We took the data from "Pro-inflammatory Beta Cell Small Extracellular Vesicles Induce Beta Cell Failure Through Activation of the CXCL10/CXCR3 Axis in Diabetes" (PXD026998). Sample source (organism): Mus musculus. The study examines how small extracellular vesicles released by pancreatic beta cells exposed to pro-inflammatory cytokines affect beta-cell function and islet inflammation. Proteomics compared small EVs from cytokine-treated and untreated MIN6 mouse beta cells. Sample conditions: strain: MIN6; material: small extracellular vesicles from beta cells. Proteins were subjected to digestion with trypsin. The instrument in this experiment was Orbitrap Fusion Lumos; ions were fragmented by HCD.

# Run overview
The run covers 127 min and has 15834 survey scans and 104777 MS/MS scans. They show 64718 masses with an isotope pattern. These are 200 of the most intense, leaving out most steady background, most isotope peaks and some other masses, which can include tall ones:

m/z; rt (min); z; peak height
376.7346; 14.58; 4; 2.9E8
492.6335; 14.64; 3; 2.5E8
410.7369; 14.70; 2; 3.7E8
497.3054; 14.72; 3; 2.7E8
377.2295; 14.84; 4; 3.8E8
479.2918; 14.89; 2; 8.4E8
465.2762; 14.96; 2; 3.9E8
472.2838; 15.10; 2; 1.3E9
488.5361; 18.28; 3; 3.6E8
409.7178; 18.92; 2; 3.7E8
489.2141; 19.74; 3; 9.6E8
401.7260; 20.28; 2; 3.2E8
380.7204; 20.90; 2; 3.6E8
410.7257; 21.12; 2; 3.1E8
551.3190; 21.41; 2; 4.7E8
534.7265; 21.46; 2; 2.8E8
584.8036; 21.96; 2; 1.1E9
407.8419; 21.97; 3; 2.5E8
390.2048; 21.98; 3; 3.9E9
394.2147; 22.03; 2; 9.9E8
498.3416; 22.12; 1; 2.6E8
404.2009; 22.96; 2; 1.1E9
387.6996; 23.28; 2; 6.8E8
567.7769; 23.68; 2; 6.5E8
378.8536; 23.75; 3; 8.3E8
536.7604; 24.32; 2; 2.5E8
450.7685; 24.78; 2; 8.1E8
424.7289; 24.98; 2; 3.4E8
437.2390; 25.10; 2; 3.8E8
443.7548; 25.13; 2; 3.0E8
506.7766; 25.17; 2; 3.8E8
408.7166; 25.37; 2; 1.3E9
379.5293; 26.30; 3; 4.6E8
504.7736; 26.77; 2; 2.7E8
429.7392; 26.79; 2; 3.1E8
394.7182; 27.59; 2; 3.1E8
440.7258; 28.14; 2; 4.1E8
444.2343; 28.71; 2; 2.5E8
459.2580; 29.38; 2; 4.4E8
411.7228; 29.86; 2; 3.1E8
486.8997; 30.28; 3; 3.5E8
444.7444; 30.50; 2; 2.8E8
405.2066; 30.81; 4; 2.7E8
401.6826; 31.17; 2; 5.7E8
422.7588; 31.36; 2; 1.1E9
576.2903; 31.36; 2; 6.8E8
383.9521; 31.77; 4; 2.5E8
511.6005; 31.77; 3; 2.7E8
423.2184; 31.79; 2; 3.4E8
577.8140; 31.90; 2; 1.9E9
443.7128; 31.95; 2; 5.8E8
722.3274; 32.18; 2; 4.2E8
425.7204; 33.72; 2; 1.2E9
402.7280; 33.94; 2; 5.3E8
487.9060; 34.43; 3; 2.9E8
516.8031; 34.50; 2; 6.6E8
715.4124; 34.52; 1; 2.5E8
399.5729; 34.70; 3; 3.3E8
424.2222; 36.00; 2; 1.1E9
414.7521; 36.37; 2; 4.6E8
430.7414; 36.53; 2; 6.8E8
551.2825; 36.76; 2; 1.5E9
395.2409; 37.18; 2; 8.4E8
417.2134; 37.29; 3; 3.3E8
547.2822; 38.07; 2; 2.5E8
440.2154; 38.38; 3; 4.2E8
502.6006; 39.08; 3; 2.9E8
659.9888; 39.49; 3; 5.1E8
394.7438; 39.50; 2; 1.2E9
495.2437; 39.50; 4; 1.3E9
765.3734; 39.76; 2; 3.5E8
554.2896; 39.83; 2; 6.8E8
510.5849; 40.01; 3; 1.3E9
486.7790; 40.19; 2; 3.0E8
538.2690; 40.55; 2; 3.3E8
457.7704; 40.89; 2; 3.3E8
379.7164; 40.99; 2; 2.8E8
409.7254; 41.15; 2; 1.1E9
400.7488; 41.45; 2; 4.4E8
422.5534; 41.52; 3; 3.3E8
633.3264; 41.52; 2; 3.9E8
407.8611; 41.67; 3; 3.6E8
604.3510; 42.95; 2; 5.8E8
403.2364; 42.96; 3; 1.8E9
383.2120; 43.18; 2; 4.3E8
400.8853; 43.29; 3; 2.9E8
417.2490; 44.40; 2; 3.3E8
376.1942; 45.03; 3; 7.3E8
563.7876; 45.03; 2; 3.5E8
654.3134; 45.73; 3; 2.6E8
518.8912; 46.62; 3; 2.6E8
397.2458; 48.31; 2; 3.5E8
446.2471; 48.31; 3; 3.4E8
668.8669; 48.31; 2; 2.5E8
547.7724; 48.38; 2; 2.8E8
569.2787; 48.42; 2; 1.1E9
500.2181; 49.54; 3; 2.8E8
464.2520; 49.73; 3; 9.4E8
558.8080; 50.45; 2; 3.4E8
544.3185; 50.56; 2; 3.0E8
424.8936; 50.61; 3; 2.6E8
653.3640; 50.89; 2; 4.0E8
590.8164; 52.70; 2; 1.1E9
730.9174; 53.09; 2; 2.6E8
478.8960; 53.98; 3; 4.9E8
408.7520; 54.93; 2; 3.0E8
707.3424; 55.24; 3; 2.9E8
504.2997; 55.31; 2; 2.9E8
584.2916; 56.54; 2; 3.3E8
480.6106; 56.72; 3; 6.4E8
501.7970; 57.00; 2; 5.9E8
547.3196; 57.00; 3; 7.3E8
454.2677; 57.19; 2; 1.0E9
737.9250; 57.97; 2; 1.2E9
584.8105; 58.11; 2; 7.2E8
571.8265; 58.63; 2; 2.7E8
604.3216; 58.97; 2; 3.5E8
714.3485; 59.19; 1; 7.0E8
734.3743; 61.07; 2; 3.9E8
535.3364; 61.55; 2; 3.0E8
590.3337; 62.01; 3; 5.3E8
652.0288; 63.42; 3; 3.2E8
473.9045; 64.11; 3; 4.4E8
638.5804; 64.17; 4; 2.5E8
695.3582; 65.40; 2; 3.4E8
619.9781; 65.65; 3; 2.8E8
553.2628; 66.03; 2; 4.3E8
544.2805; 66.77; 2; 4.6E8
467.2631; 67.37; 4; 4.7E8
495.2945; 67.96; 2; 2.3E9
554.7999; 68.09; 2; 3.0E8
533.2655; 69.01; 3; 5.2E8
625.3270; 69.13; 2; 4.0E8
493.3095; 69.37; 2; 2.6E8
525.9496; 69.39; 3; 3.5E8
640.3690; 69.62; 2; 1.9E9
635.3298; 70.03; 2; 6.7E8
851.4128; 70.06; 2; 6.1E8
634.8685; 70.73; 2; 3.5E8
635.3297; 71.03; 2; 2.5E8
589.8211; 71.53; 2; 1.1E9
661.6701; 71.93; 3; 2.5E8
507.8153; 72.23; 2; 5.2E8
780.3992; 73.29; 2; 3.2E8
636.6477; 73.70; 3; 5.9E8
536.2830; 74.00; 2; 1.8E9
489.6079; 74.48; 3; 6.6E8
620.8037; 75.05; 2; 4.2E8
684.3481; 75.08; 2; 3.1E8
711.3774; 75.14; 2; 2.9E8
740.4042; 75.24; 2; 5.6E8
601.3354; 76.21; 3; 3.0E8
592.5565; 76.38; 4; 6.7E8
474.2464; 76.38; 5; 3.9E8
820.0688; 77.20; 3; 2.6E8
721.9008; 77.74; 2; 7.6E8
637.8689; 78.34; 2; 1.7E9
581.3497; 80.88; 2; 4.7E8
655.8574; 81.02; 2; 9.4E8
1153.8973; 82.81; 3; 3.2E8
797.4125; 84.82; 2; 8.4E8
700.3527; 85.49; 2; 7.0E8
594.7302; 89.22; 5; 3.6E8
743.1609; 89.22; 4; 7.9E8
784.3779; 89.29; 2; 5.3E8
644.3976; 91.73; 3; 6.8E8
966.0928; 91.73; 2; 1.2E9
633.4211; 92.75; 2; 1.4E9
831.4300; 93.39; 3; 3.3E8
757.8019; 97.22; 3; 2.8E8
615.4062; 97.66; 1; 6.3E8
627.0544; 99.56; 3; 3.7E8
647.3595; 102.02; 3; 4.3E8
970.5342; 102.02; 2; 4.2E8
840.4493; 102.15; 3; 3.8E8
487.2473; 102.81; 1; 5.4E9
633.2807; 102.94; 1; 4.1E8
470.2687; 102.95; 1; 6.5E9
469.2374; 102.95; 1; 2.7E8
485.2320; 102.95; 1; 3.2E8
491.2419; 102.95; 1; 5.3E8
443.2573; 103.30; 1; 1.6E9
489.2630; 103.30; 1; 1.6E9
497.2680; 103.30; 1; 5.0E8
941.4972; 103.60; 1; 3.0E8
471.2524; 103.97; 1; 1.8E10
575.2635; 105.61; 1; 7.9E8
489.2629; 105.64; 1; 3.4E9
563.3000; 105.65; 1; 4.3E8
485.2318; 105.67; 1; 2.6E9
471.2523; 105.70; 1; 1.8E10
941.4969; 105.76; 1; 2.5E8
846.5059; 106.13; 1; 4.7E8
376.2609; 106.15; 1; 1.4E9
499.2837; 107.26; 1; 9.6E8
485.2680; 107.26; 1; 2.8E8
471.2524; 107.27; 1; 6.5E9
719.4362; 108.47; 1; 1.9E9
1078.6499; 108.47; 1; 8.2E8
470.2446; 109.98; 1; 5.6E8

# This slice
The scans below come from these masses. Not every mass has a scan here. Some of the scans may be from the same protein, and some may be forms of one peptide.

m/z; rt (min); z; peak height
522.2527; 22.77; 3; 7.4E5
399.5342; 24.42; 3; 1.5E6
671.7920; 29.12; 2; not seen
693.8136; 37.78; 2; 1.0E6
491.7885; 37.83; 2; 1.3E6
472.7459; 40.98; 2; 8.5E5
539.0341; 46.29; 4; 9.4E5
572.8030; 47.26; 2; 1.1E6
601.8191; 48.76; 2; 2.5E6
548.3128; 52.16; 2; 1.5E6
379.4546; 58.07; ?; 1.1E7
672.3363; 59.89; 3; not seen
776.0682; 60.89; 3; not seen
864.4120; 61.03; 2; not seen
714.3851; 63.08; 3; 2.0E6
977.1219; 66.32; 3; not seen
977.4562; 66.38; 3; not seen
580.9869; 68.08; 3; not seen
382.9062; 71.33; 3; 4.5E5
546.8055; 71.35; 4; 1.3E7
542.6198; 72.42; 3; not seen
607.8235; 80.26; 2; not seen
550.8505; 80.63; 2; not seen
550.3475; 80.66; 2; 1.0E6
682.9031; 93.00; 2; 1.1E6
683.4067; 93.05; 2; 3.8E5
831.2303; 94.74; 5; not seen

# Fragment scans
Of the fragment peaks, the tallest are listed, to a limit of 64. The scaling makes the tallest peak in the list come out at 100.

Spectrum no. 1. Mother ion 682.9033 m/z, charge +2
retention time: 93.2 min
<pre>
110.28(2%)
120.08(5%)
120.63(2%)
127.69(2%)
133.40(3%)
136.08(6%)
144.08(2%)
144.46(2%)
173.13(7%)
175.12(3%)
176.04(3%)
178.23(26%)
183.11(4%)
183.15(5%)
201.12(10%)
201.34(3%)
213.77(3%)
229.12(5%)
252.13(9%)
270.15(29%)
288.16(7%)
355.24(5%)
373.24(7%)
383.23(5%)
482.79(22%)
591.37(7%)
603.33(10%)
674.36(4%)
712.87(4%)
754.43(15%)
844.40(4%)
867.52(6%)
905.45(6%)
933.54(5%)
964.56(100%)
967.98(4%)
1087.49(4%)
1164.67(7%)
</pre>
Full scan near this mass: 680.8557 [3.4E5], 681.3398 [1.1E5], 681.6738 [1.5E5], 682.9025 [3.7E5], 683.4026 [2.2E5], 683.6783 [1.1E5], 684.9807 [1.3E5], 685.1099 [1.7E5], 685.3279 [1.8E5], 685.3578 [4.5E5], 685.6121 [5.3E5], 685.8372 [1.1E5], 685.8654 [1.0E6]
Fragment annotation:
mz,ion
175.12,y1
591.37,y5
754.43,y6
867.52,y7
964.56,y8
482.79,y8++
1164.67,y10
201.12,b2
288.16,b3
183.11,b2-H2O
270.15,b3-H2O
383.23,b4-H2O
173.13,a2
120.08,immonium F
136.08,immonium Y
Assignment: LSSLPLYGVLFR (99%)
From: Extracellular matrix organizing protein FRAS1 (Fras1, Q80T14)

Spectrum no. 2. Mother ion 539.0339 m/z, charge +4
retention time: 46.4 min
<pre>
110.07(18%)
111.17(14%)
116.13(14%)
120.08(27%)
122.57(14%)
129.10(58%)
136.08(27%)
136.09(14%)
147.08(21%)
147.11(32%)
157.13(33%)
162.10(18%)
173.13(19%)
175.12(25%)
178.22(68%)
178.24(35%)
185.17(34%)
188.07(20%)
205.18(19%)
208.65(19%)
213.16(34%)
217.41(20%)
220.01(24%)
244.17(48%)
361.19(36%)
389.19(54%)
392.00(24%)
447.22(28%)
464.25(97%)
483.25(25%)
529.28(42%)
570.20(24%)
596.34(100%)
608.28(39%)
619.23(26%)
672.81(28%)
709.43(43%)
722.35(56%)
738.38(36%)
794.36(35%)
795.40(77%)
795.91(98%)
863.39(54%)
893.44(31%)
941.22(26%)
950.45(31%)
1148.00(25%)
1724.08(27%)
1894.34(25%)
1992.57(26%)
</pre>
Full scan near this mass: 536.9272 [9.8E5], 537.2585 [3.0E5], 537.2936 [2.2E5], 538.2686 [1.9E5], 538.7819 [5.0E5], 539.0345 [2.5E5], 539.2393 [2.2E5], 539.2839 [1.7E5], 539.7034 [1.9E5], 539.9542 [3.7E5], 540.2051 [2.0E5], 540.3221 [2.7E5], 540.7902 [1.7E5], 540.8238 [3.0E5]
Fragment annotation:
mz,ion
147.11,y1
464.25,y4
950.45,y9
608.28,y11++
672.81,y12++
722.35,y13++
483.25,b5
596.34,b6
709.43,b7
738.38,b14++
795.40,b15++
129.10,y1-H2O
447.22,y4-NH3
110.07,immonium H
136.08,immonium Y
795.91,b15++ isotope
Assignment: KPEAGLLVEQHSGENVPYGK via the M+1 peak (99%)
From: Extracellular matrix organizing protein FRAS1 (Fras1, Q80T14)

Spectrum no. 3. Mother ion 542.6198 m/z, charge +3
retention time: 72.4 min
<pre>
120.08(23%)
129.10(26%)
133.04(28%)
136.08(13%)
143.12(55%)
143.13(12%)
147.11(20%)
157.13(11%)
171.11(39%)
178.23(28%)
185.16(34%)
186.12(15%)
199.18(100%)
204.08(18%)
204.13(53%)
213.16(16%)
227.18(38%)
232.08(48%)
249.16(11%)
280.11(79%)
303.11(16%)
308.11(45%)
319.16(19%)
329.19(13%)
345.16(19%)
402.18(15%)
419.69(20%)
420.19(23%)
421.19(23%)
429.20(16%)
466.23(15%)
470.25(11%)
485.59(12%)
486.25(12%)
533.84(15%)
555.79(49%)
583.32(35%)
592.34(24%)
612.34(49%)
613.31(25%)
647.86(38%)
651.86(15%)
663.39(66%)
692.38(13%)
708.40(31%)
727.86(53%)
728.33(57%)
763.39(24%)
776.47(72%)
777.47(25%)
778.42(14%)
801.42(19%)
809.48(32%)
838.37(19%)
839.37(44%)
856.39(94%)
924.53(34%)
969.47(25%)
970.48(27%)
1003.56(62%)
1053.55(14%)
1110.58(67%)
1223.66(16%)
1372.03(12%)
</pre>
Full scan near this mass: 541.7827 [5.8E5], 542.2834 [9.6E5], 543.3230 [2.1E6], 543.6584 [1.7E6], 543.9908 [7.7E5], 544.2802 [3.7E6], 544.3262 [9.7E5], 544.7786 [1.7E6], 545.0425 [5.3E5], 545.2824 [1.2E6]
Fragment annotation:
mz,ion
147.11,y1
204.13,y2
583.32,y5
924.53,y8
1053.55,y9
1110.58,y10
555.79,y10++
1223.66,y11
612.34,y11++
647.86,y12++
727.86,y13++
485.59,y13+++
763.39,y14++
171.11,b2
402.18,b4
129.10,y1-H2O
186.12,y2-H2O
777.47,y7-H2O
143.12,a2
303.11,internal AC(cam)A
345.16,internal C(cam)AL
429.20,internal LGEE
133.04,immonium C(cam)
Assignment: VAC(cam)ALGEELVHLEGK via the M+1 peak (99%)
From: Extracellular matrix organizing protein FRAS1 (Fras1, Q80T14)

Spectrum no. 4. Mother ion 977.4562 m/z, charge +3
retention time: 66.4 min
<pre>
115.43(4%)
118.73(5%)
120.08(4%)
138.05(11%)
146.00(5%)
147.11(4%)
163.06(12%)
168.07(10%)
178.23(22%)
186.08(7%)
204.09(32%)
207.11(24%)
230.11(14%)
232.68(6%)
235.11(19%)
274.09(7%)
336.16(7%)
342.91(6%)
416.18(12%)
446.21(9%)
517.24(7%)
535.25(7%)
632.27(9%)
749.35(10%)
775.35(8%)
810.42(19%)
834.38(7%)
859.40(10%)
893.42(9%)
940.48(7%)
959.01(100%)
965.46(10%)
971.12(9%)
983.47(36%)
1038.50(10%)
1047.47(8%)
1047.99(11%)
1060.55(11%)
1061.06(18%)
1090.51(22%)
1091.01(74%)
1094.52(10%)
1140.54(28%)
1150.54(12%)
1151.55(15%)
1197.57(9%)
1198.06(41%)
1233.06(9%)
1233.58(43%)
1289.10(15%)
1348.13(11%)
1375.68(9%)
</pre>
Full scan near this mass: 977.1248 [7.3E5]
Fragment annotation:
mz,ion
147.11,y1
810.42,y8
1150.54,y12
983.47,y19++
1047.47,y20++
1091.01,y21++
1140.54,y22++
1198.06,y23++
1233.58,y24++
1348.13,y26++
235.11,b2
336.16,b3
535.25,b5
749.35,b7
1038.50,y20-H2O++
1289.10,y25-NH3++
446.21,b4-H2O
517.24,b5-H2O
632.27,b6-H2O
207.11,a2
971.12,parent-H2O+++
230.11,internal TQ
416.18,internal TQAD
120.08,immonium F
1151.55,y12 isotope
Assignment: SFTQADVSQGQ(deam)IEYSHGPGEPGGSFAFK via the M+1 peak (55%) / SFTQADVSQGQIEYSHGPGEPGGSFAFK via the M+2 peak (20%) / SFTQADVSQ(deam)GQIEYSHGPGEPGGSFAFK via the M+1 peak (10%)
Either deamidation, or the instrument picked a heavier isotope.
From: Extracellular matrix organizing protein FRAS1 (Fras1, Q80T14)

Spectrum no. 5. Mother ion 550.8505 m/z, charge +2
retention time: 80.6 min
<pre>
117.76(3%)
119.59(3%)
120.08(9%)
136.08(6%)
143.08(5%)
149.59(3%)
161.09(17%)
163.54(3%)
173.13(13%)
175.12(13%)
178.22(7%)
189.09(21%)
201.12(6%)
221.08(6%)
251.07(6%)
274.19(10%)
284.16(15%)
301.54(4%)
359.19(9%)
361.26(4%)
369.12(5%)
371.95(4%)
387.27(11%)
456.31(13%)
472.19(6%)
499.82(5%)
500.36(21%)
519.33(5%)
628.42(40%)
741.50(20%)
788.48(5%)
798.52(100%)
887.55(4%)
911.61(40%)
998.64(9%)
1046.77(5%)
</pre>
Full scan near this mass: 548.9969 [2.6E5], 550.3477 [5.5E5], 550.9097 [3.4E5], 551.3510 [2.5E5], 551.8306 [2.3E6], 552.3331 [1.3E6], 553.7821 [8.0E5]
Fragment annotation:
mz,ion
175.12,y1
274.19,y2
387.27,y3
500.36,y4
628.42,y5
741.50,y6
798.52,y7
911.61,y8
456.31,y8++
998.64,y9
499.82,y9++
189.09,b2
359.19,b4
284.16,b3-H2O
161.09,a2
173.13,internal SL-CO
201.12,internal SL
Assignment: TSLGLQLLVR via the M+1 peak (99%)
From: Extracellular matrix organizing protein FRAS1 (Fras1, Q80T14)

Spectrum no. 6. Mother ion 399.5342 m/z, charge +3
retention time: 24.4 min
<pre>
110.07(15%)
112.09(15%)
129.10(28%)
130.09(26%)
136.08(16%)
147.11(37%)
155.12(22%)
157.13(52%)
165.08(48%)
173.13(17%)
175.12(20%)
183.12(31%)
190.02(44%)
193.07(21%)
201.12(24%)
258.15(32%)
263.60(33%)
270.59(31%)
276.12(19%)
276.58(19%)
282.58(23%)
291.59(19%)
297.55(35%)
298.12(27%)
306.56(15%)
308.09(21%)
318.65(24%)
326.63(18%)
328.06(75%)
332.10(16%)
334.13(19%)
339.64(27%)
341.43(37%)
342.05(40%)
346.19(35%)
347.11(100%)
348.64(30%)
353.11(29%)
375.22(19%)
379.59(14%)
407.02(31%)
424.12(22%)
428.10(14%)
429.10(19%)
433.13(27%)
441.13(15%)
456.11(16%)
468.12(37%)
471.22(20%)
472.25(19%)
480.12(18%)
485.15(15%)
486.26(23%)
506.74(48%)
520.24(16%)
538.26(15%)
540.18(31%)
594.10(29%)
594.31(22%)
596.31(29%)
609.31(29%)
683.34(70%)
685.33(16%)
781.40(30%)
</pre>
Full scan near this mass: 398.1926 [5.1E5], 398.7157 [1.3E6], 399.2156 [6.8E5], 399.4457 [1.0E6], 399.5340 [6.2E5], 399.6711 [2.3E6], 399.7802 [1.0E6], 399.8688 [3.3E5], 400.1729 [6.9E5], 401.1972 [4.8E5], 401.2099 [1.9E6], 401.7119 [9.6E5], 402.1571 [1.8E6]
Fragment annotation:
mz,ion
175.12,y1
472.25,y4
609.31,y5
781.40,y7
471.22,y8++
506.74,y9++
157.13,a2
110.07,immonium H
112.09,immonium R-NH3
Assignment: ALAC(cam)TAHAPER (90%)
From: Extracellular matrix organizing protein FRAS1 (Fras1, Q80T14)

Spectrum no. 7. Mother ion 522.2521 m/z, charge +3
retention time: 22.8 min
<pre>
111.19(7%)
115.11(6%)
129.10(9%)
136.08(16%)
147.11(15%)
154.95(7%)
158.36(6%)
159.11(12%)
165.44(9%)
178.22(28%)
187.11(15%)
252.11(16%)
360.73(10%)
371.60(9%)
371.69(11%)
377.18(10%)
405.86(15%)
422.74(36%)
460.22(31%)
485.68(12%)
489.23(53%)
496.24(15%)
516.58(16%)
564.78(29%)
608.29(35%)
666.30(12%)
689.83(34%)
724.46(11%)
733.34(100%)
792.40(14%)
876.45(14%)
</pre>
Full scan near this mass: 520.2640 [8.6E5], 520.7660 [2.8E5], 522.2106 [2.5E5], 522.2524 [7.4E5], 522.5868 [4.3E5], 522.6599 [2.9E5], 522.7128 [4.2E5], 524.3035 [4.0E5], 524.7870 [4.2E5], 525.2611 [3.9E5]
Fragment annotation:
mz,ion
496.24,y9++
564.78,y10++
608.29,y11++
405.86,y11+++
689.83,y12++
460.22,y12+++
733.34,y13++
489.23,y13+++
187.11,b2
159.11,a2
136.08,immonium Y
Assignment: VSYSHDGSNSLKDR (90%)
From: Extracellular matrix organizing protein FRAS1 (Fras1, Q80T14)

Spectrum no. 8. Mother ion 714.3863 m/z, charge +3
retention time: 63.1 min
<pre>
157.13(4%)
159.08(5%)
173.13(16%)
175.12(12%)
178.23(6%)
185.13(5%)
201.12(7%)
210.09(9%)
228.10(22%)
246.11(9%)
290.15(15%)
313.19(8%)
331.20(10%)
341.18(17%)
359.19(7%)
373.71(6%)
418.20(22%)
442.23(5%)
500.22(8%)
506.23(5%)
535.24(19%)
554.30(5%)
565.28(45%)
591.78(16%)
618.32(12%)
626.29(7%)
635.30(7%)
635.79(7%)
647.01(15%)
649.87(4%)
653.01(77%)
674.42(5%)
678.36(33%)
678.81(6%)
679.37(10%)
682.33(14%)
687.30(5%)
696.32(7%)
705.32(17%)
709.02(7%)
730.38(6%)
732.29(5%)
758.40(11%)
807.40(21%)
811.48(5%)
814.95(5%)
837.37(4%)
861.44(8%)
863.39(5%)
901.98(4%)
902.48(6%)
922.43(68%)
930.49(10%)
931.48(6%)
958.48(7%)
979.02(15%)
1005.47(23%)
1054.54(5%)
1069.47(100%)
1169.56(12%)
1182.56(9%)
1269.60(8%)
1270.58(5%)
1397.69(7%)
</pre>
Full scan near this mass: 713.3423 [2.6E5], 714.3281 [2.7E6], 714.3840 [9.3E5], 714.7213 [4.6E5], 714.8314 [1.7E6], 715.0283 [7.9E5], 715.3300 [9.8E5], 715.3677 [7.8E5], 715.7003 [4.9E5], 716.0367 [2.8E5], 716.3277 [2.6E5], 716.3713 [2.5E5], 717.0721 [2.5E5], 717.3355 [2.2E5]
Fragment annotation:
mz,ion
175.12,y1
674.42,y6
811.48,y7
758.40,y14++
814.95,y15++
901.98,y17++
930.49,y18++
979.02,y19++
653.01,y19+++
185.13,b2
157.13,a2
902.48,y17++ isotope
Assignment: LAPGSSLSMTVASQHTAIITR (90%)
From: Extracellular matrix organizing protein FRAS1 (Fras1, Q80T14)
Probable co-eluting peptide: ASSIM(ox)DELFQDR, 2+, precursor 714.33. Ions: b2 159.08, b3 246.11, y2 290.15, b4 359.19, y3 418.20, y4 565.28, y5 678.36, y6 807.40, b8 863.39, y7 922.43, y8 1069.47, y9 1182.56

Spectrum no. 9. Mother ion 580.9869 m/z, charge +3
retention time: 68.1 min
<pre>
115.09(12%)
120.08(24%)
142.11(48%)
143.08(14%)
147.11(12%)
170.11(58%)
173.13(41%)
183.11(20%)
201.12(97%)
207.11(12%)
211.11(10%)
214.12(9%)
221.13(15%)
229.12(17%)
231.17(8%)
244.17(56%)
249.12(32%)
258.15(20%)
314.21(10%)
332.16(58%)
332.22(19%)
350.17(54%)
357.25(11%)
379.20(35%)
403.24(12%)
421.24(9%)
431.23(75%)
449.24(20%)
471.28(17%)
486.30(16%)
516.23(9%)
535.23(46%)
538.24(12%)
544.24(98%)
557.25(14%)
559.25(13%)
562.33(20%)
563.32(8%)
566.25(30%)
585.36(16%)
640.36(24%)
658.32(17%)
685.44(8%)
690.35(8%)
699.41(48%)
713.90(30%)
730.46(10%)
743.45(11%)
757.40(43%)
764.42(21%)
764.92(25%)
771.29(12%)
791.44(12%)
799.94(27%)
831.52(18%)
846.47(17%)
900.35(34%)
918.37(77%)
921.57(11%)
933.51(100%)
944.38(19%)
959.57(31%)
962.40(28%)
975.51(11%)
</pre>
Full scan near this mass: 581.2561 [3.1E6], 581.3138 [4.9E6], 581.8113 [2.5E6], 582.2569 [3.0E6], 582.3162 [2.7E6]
Fragment annotation:
mz,ion
685.44,y6
921.57,y8
640.36,y11++
713.90,y12++
764.42,y13++
799.94,y14++
143.08,b2
214.12,b3
115.09,a2
120.08,immonium F
764.92,y13++ isotope
Assignment: AAATFTQEHVNLGLIR (90%)
From: Extracellular matrix organizing protein FRAS1 (Fras1, Q80T14)
Probable co-eluting peptide: EVSFNVEIPK, 2+, precursor 581.31. Ions: y1 147.11, b2 229.12, y2 244.17, y3 357.25, y4 486.30, y5 585.36, y6 699.41, y7 846.47, y8 933.51

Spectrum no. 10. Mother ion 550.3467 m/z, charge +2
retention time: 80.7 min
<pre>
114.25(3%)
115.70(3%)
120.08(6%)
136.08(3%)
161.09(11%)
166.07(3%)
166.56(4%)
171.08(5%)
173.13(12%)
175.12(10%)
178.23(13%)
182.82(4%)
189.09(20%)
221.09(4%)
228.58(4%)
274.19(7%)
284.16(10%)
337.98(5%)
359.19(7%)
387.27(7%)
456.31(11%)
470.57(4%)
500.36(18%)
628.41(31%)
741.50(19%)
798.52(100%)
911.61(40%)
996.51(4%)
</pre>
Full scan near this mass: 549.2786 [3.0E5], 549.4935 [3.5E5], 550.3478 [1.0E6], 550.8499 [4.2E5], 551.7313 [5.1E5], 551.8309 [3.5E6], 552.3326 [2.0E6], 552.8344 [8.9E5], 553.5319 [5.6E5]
Fragment annotation:
mz,ion
175.12,y1
274.19,y2
387.27,y3
500.36,y4
628.41,y5
741.50,y6
798.52,y7
911.61,y8
456.31,y8++
189.09,b2
359.19,b4
171.08,b2-H2O
284.16,b3-H2O
161.09,a2
Assignment: TSLGLQLLVR (99%)
From: Extracellular matrix organizing protein FRAS1 (Fras1, Q80T14)

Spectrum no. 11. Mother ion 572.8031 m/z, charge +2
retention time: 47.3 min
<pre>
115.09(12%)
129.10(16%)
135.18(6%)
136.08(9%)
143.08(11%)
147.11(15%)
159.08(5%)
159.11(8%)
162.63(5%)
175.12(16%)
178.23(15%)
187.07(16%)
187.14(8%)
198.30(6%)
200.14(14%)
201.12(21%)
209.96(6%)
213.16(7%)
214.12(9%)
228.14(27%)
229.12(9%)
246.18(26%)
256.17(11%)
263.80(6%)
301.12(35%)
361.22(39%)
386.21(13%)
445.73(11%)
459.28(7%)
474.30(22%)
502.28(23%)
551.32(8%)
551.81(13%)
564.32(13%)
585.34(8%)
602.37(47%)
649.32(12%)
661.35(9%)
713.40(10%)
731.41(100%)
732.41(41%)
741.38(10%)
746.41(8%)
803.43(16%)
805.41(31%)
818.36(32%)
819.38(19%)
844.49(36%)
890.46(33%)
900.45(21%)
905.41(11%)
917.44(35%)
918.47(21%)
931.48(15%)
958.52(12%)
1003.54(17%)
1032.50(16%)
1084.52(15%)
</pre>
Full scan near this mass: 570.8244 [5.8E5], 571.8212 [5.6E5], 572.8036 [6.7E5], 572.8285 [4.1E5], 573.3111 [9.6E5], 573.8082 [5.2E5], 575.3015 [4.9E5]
Fragment annotation:
mz,ion
175.12,y1
361.22,y3
474.30,y4
602.37,y5
731.41,y6
844.49,y7
958.52,y8
187.07,b2
301.12,b3
585.34,y5-NH3
713.40,y6-H2O
159.08,a2
Assignment: ADNLEQISVR (99%)
From: Extracellular matrix organizing protein FRAS1 (Fras1, Q80T14)

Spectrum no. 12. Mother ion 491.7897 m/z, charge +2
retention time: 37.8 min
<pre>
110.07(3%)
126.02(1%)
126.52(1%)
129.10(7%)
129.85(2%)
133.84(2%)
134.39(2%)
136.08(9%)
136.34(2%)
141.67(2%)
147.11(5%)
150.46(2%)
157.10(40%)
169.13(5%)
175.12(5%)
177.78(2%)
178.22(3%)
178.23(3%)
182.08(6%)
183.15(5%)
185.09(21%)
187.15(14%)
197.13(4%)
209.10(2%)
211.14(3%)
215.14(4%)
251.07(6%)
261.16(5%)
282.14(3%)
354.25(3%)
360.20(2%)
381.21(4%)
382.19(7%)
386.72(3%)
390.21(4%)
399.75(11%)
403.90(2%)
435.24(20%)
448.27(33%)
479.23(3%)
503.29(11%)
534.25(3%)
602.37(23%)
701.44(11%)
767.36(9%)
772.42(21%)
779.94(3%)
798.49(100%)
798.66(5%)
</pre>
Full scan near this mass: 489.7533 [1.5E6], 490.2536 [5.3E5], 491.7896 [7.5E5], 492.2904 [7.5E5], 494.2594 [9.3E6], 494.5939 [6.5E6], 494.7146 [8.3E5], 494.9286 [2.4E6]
Fragment annotation:
mz,ion
175.12,y1
390.21,y3
503.29,y4
602.37,y5
701.44,y6
798.49,y7
399.75,y7++
448.27,y8++
185.09,b2
282.14,b3
381.21,b4
157.10,a2
169.13,internal PV-CO
187.15,internal IT-CO
197.13,internal PV
215.14,internal IT
Assignment: SPPVVITNR (99%)
From: Extracellular matrix organizing protein FRAS1 (Fras1, Q80T14)

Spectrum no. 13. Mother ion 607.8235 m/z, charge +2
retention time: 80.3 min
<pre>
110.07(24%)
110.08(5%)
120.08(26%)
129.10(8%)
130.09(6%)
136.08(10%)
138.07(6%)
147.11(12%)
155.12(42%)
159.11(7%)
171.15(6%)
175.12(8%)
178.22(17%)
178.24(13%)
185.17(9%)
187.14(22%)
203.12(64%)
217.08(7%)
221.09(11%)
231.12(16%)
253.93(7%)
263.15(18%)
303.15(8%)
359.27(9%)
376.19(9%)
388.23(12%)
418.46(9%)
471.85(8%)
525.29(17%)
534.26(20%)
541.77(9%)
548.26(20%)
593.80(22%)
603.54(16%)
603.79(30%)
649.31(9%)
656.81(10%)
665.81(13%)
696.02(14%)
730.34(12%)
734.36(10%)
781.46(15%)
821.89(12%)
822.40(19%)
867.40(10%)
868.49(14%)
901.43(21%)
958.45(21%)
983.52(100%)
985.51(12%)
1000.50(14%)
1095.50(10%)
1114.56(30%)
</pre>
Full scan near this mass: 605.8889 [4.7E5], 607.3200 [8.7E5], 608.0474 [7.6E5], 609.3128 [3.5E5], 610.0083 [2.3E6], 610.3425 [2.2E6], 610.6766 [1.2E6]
Fragment annotation:
mz,ion
147.11,y1
359.27,y3
781.46,y6
868.49,y7
983.52,y8
1114.56,y9
231.12,b2
129.10,y1-H2O
130.09,y1-NH3
203.12,a2
120.08,immonium F
Assignment: VMDSFQFLVK via the M+1 peak (99%)
From: Extracellular matrix organizing protein FRAS1 (Fras1, Q80T14)

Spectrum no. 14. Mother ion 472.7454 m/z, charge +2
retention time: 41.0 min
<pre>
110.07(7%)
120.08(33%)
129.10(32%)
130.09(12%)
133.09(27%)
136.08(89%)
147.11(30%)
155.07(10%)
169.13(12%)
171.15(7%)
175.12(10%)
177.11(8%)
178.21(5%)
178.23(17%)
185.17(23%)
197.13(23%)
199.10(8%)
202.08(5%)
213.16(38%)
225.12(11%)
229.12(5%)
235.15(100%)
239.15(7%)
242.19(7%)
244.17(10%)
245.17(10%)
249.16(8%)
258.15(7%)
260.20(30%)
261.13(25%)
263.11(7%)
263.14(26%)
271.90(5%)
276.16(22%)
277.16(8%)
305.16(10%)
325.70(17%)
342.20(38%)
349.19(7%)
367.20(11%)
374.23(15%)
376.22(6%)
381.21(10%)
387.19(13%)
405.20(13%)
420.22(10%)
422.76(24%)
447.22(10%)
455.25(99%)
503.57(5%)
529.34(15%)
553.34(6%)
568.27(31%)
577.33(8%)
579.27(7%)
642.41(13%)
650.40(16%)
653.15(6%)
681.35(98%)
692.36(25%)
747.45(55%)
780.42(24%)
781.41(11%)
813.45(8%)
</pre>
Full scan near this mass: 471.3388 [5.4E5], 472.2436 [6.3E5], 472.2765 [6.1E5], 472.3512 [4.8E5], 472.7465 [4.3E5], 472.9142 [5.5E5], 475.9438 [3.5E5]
Fragment annotation:
mz,ion
147.11,y1
276.16,y2
405.20,y3
568.27,y4
681.35,y5
780.42,y6
263.14,b2
376.22,b3
129.10,y1-H2O
130.09,y1-NH3
258.15,y2-H2O
387.19,y3-H2O
235.15,a2
136.08,immonium Y
Assignment: YVLYEEK via the M+1 peak (99%)
From: Extracellular matrix organizing protein FRAS1 (Fras1, Q80T14)

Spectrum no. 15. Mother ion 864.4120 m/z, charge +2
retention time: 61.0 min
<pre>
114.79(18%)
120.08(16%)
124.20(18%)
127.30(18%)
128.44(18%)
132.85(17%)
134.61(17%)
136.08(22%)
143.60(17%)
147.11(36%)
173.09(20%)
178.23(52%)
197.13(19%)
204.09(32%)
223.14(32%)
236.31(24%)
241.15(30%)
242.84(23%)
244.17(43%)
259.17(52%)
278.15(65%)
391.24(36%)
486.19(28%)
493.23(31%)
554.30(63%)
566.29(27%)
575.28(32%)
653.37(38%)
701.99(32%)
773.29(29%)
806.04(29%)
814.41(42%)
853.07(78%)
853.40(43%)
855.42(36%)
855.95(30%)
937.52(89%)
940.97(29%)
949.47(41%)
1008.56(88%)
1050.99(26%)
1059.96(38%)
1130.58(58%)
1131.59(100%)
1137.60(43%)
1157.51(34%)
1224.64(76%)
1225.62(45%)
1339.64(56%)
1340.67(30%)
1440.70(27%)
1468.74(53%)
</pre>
Fragment annotation:
mz,ion
147.11,y1
278.15,y2
391.24,y3
554.30,y4
653.37,y5
937.52,y8
1008.56,y9
1137.60,y10
1440.70,y13
173.09,b2
486.19,b5-H2O
1157.51,b12-NH3
136.08,immonium Y
Assignment: ATDTDSEAGQVVYIMK (99%)
From: Extracellular matrix organizing protein FRAS1 (Fras1, Q80T14)

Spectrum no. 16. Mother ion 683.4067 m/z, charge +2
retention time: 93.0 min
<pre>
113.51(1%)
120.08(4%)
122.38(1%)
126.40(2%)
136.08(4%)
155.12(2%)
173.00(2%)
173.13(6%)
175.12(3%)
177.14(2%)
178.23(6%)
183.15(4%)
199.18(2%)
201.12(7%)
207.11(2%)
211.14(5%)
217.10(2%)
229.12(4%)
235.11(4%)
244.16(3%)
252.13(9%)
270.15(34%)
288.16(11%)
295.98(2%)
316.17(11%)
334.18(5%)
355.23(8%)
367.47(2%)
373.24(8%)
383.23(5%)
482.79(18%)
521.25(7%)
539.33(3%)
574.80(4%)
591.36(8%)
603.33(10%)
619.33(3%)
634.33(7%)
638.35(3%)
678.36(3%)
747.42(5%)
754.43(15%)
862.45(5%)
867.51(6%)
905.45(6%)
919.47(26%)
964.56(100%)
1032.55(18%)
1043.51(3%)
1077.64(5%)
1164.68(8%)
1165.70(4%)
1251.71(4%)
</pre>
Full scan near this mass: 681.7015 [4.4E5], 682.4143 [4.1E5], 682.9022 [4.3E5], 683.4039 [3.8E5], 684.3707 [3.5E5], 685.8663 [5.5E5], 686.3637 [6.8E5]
Fragment annotation:
mz,ion
175.12,y1
591.36,y5
754.43,y6
867.51,y7
964.56,y8
482.79,y8++
1077.64,y9
539.33,y9++
1164.68,y10
1251.71,y11
201.12,b2
288.16,b3
270.15,b3-H2O
383.23,b4-H2O
173.13,a2
183.15,internal LP-CO
211.14,internal LP
334.18,internal LYG
120.08,immonium F
136.08,immonium Y
Assignment: LSSLPLYGVLFR via the M+1 peak (99%)
From: Extracellular matrix organizing protein FRAS1 (Fras1, Q80T14)

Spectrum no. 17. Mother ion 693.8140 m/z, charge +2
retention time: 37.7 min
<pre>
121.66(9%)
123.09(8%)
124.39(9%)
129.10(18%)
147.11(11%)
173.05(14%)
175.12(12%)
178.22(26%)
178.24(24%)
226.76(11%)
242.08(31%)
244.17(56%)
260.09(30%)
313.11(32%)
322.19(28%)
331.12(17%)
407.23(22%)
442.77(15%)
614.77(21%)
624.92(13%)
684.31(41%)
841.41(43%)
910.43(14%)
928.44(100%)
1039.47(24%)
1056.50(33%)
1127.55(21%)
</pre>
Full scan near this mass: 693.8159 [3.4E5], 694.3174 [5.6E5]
Fragment annotation:
mz,ion
147.11,y1
244.17,y2
407.23,y3
841.41,y7
928.44,y8
1056.50,y9
1127.55,y10
173.05,b2
260.09,b3
331.12,b4
129.10,y1-H2O
910.43,y8-H2O
1039.47,y9-NH3
242.08,b3-H2O
313.11,b4-H2O
Assignment: DGSAQSGVDYYPK (99%)
From: Extracellular matrix organizing protein FRAS1 (Fras1, Q80T14)

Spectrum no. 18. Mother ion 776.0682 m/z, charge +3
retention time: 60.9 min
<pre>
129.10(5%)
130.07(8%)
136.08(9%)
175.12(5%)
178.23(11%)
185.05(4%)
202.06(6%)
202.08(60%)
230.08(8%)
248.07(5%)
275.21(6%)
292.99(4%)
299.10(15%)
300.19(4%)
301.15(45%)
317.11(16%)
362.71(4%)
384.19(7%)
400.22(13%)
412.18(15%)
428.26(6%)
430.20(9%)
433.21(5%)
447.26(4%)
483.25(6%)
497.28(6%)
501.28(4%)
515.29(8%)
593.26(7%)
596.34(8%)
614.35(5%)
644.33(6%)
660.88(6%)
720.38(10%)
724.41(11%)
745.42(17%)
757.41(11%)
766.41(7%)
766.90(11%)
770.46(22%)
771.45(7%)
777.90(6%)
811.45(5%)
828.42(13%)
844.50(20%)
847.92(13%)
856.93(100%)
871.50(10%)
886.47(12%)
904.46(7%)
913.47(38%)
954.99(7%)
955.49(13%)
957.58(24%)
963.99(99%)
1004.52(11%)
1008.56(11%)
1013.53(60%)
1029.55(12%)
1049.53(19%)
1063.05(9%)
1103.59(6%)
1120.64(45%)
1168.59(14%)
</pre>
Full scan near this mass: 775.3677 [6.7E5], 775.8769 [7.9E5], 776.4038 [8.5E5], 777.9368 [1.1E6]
Fragment annotation:
mz,ion
175.12,y1
770.46,y8
871.50,y9
1008.56,y10
1168.59,y11
720.38,y14++
777.90,y15++
828.42,y16++
856.93,y17++
913.47,y18++
963.99,y19++
1013.53,y20++
1063.05,y21++
202.08,b2
301.15,b3
400.22,b4
501.28,b5
614.35,b6
847.92,y17-H2O++
904.46,y18-H2O++
954.99,y19-H2O++
955.49,y19-NH3++
1004.52,y20-H2O++
185.05,b2-NH3
483.25,b5-H2O
596.34,b6-H2O
300.19,internal VVT
Assignment: SNVVTIGTDSAIC(cam)HTPVVAGTAR (99%)
From: Extracellular matrix organizing protein FRAS1 (Fras1, Q80T14)

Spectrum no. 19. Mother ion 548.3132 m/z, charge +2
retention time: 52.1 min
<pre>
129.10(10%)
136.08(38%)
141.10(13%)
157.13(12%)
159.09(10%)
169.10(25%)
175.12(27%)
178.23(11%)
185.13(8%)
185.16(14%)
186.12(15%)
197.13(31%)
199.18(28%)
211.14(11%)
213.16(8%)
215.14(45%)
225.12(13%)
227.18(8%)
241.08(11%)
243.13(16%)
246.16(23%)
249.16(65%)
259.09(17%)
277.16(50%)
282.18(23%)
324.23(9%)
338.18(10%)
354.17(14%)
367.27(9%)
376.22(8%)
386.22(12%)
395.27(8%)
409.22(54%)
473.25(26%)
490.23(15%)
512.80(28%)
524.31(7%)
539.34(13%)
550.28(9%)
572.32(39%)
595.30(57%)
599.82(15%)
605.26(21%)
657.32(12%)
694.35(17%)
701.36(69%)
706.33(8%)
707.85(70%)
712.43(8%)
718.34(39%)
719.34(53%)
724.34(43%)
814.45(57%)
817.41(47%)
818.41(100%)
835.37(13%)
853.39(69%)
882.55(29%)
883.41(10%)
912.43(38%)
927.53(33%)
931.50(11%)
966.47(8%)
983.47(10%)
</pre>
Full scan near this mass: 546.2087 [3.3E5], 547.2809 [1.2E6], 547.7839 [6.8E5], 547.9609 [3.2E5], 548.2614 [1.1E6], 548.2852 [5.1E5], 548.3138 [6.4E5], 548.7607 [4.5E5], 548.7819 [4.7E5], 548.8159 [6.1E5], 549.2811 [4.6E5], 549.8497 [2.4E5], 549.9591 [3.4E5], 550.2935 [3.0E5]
Fragment annotation:
mz,ion
175.12,y1
386.22,y4
473.25,y5
572.32,y6
701.36,y7
814.45,y8
927.53,y9
512.80,y10++
169.10,b2
282.18,b3
395.27,b4
524.31,b5
141.10,a2
367.27,a4
324.23,internal PLL
Assignment: APLLEVSPGGR (99%)
From: Extracellular matrix organizing protein FRAS1 (Fras1, Q80T14)
Probable co-eluting peptide: ELEEWYAR, 2+, precursor 548.26. Ions: b2 243.13, y2 246.16, y3 409.22, y4 595.30, y5 724.34, y6 853.39, y7 966.47

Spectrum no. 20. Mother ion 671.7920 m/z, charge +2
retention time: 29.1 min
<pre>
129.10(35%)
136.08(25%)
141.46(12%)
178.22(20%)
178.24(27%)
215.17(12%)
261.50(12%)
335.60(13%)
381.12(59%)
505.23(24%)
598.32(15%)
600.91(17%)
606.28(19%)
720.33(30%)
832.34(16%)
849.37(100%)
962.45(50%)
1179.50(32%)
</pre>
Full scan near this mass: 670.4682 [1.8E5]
Fragment annotation:
mz,ion
505.23,y5
606.28,y6
720.33,y7
849.37,y8
962.45,y9
1179.50,y11
381.12,b3
832.34,y8-NH3
136.08,immonium Y
Assignment: YGC(cam)IENTGTGDR (99%)
From: Extracellular matrix organizing protein FRAS1 (Fras1, Q80T14)

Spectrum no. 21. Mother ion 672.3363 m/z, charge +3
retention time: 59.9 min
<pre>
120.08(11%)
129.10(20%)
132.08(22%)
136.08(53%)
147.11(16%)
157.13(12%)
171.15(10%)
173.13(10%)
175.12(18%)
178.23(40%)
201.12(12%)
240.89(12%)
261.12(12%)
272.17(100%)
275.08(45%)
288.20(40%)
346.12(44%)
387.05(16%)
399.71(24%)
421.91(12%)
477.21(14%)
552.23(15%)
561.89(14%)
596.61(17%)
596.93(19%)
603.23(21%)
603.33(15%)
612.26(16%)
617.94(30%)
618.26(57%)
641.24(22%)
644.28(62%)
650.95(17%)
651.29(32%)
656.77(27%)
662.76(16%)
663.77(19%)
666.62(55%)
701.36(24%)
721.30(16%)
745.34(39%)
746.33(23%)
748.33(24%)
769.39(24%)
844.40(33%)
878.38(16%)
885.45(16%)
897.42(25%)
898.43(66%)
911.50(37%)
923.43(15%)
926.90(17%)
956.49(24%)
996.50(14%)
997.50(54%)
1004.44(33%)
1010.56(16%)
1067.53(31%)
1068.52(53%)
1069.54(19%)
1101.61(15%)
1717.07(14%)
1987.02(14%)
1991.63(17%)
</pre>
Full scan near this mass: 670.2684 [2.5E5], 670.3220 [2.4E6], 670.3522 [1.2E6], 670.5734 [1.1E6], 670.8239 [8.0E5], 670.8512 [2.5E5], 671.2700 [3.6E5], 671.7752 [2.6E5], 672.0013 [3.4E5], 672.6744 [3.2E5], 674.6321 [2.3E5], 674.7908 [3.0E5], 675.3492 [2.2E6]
Fragment annotation:
mz,ion
175.12,y1
272.17,y2
644.28,y5
745.34,y6
844.40,y7
1004.44,y8
701.36,b7
399.71,b8++
911.50,b9
1010.56,b10
136.08,immonium Y
Assignment: KAPSPGYPLVC(cam)VTPC(cam)DPR via the M+1 peak (99%)
From: Extracellular matrix organizing protein FRAS1 (Fras1, Q80T14)

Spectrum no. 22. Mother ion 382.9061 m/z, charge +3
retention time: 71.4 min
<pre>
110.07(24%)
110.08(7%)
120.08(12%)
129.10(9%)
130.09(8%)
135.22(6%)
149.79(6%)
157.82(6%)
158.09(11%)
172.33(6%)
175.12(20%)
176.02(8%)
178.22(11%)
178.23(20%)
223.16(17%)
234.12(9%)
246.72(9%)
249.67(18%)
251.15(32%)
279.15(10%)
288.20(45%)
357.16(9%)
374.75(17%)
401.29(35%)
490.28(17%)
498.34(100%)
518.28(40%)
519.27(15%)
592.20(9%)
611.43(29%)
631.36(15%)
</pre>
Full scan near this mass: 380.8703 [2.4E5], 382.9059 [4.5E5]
Fragment annotation:
mz,ion
175.12,y1
288.20,y2
401.29,y3
498.34,y4
249.67,y4++
611.43,y5
374.75,y6++
158.09,y1-NH3
518.28,b5-H2O
631.36,b6-H2O
223.16,internal LH-CO
251.15,internal LH
110.07,immonium H
Assignment: EGVLHIPIIR (99%)
From: Extracellular matrix organizing protein FRAS1 (Fras1, Q80T14)

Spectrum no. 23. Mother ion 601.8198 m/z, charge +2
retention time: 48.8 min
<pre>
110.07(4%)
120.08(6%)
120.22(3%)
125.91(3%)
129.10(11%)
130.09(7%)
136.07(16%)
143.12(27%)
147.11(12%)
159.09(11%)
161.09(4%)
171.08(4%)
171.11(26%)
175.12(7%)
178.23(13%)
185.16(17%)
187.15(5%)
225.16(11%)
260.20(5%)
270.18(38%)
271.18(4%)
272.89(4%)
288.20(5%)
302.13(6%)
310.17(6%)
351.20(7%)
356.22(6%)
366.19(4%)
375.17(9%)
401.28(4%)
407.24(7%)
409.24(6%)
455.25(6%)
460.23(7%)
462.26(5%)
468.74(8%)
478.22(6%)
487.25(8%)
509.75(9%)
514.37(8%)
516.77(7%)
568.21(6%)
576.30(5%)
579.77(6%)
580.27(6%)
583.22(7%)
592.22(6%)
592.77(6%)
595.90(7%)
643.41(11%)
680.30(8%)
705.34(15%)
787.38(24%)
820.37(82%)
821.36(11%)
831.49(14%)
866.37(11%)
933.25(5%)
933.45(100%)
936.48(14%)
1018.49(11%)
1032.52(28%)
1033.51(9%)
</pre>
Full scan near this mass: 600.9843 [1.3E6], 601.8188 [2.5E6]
Fragment annotation:
mz,ion
147.11,y1
462.26,y4
576.30,y5
705.34,y6
820.37,y7
933.45,y8
1032.52,y9
516.77,y9++
171.11,b2
270.18,b3
129.10,y1-H2O
130.09,y1-NH3
143.12,a2
Assignment: GLVLDENSVEK (99%)
From: Extracellular matrix organizing protein FRAS1 (Fras1, Q80T14)

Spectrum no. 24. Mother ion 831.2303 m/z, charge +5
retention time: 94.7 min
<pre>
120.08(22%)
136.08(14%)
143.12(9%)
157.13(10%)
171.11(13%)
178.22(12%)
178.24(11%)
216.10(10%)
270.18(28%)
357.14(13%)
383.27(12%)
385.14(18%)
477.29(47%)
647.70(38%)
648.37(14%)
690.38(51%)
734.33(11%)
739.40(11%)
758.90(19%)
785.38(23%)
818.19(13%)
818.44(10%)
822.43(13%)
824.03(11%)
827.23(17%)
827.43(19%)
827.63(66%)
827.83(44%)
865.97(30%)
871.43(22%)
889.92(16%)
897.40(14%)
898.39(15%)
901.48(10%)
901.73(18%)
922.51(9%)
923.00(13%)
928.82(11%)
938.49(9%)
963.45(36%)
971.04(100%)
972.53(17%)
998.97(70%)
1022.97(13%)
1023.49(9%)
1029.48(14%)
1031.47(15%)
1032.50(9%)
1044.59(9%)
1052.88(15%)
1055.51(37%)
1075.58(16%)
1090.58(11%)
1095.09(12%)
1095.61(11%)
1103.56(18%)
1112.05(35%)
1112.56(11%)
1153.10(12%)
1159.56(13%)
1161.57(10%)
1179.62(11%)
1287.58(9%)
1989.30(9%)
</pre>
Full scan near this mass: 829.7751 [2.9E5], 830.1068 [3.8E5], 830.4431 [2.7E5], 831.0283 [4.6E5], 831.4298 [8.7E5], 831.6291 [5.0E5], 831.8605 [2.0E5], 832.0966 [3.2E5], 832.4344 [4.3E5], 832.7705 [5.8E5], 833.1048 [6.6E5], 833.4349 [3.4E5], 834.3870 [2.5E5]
Fragment annotation:
mz,ion
477.29,y8++
690.38,y12++
758.90,y13++
865.97,y15++
922.51,y16++
971.04,y17++
647.70,y17+++
216.10,b2
385.14,b4-NH3
827.23,parent-H2O^5
120.08,immonium F
827.43,parent-H2O^5 isotope
827.63,parent-H2O^5 2nd isotope
827.83,parent-H2O^5 3rd isotope
Assignment: QSDAFSFVLSDGLHEVTQTFPITIHPVDDARPLVQNR via the M+2 peak (90%)
From: Extracellular matrix organizing protein FRAS1 (Fras1, Q80T14)

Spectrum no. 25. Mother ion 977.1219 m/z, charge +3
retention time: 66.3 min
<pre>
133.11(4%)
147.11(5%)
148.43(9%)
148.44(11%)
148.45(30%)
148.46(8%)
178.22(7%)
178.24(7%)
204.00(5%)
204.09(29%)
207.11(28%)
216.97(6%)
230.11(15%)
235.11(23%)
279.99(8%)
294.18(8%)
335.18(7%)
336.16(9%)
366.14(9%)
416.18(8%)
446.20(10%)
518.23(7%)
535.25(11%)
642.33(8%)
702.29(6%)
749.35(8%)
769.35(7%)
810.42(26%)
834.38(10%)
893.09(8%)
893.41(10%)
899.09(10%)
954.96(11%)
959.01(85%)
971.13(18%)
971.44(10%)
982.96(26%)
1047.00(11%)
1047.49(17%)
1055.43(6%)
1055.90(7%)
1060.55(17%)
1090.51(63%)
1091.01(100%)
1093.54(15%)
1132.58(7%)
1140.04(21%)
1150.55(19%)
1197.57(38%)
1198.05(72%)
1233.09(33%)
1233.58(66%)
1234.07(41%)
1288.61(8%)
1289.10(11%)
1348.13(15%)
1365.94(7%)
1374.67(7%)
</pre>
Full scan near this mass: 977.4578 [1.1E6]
Fragment annotation:
mz,ion
147.11,y1
294.18,y2
810.42,y8
1093.54,y11
1150.55,y12
1374.67,y14
769.35,y15++
982.96,y19++
1047.00,y20++
1090.51,y21++
1140.04,y22++
1197.57,y23++
1233.09,y24++
235.11,b2
336.16,b3
535.25,b5
749.35,b7
1288.61,y25-NH3++
446.20,b4-H2O
518.23,b5-NH3
207.11,a2
971.13,parent-NH3+++
416.18,internal TQAD
1047.49,y20++ isotope
1091.01,y21++ isotope
Assignment: SFTQADVSQGQIEYSHGPGEPGGSFAFK via the M+1 peak (98%)
From: Extracellular matrix organizing protein FRAS1 (Fras1, Q80T14)

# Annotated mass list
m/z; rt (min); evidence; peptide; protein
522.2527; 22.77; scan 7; VSYSHDGSNSLKDR; Fras1
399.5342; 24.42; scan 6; ALAC(cam)TAHAPER; Fras1
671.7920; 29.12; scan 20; YGC(cam)IENTGTGDR; Fras1
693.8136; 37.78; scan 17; DGSAQSGVDYYPK; Fras1
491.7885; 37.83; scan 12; SPPVVITNR; Fras1
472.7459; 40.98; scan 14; YVLYEEK via the M+1 peak; Fras1
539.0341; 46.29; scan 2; KPEAGLLVEQHSGENVPYGK via the M+1 peak; Fras1
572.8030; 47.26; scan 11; ADNLEQISVR; Fras1
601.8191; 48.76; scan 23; GLVLDENSVEK; Fras1
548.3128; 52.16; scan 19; APLLEVSPGGR; Fras1
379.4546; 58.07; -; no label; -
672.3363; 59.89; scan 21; KAPSPGYPLVC(cam)VTPC(cam)DPR via the M+1 peak; Fras1
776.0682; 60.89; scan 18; SNVVTIGTDSAIC(cam)HTPVVAGTAR; Fras1
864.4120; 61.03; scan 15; ATDTDSEAGQVVYIMK; Fras1
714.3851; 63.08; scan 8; LAPGSSLSMTVASQHTAIITR; Fras1
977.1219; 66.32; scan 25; SFTQADVSQGQIEYSHGPGEPGGSFAFK via the M+1 peak; Fras1
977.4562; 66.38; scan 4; SFTQADVSQGQ(deam)IEYSHGPGEPGGSFAFK via the M+1 peak (uncertain); Fras1
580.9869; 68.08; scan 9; AAATFTQEHVNLGLIR; Fras1
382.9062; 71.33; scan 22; EGVLHIPIIR; Fras1
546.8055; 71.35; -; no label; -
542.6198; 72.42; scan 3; VAC(cam)ALGEELVHLEGK via the M+1 peak; Fras1
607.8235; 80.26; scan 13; VMDSFQFLVK via the M+1 peak; Fras1
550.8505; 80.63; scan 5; TSLGLQLLVR via the M+1 peak; Fras1
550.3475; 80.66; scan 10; TSLGLQLLVR; Fras1
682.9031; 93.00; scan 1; LSSLPLYGVLFR; Fras1
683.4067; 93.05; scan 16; LSSLPLYGVLFR via the M+1 peak; Fras1
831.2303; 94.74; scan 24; QSDAFSFVLSDGLHEVTQTFPITIHPVDDARPLVQNR via the M+2 peak; Fras1

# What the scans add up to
- Scans 1, 2, 3, 4, 5, 6, 7, 8, 9, 10, 11, 12, 13, 14, 15, 16, 17, 18, 19, 20, 21, 22, 23, 24 and 25: 22 peptides of Extracellular matrix organizing protein FRAS1 (Fras1, Q80T14). These scans cover residues 322-336, 674-693, 1603-1623, 1715-1735, 1754-1765, 1882-1893, 2106-2121, 2134-2143, 2148-2175, 2200-2219, 2284-2320, 2387-2400, 2503-2525, 2529-2538, 2932-2941, 3083-3095, 3186-3203, 3290-3312 and 3630-3640 of its 4010 residues.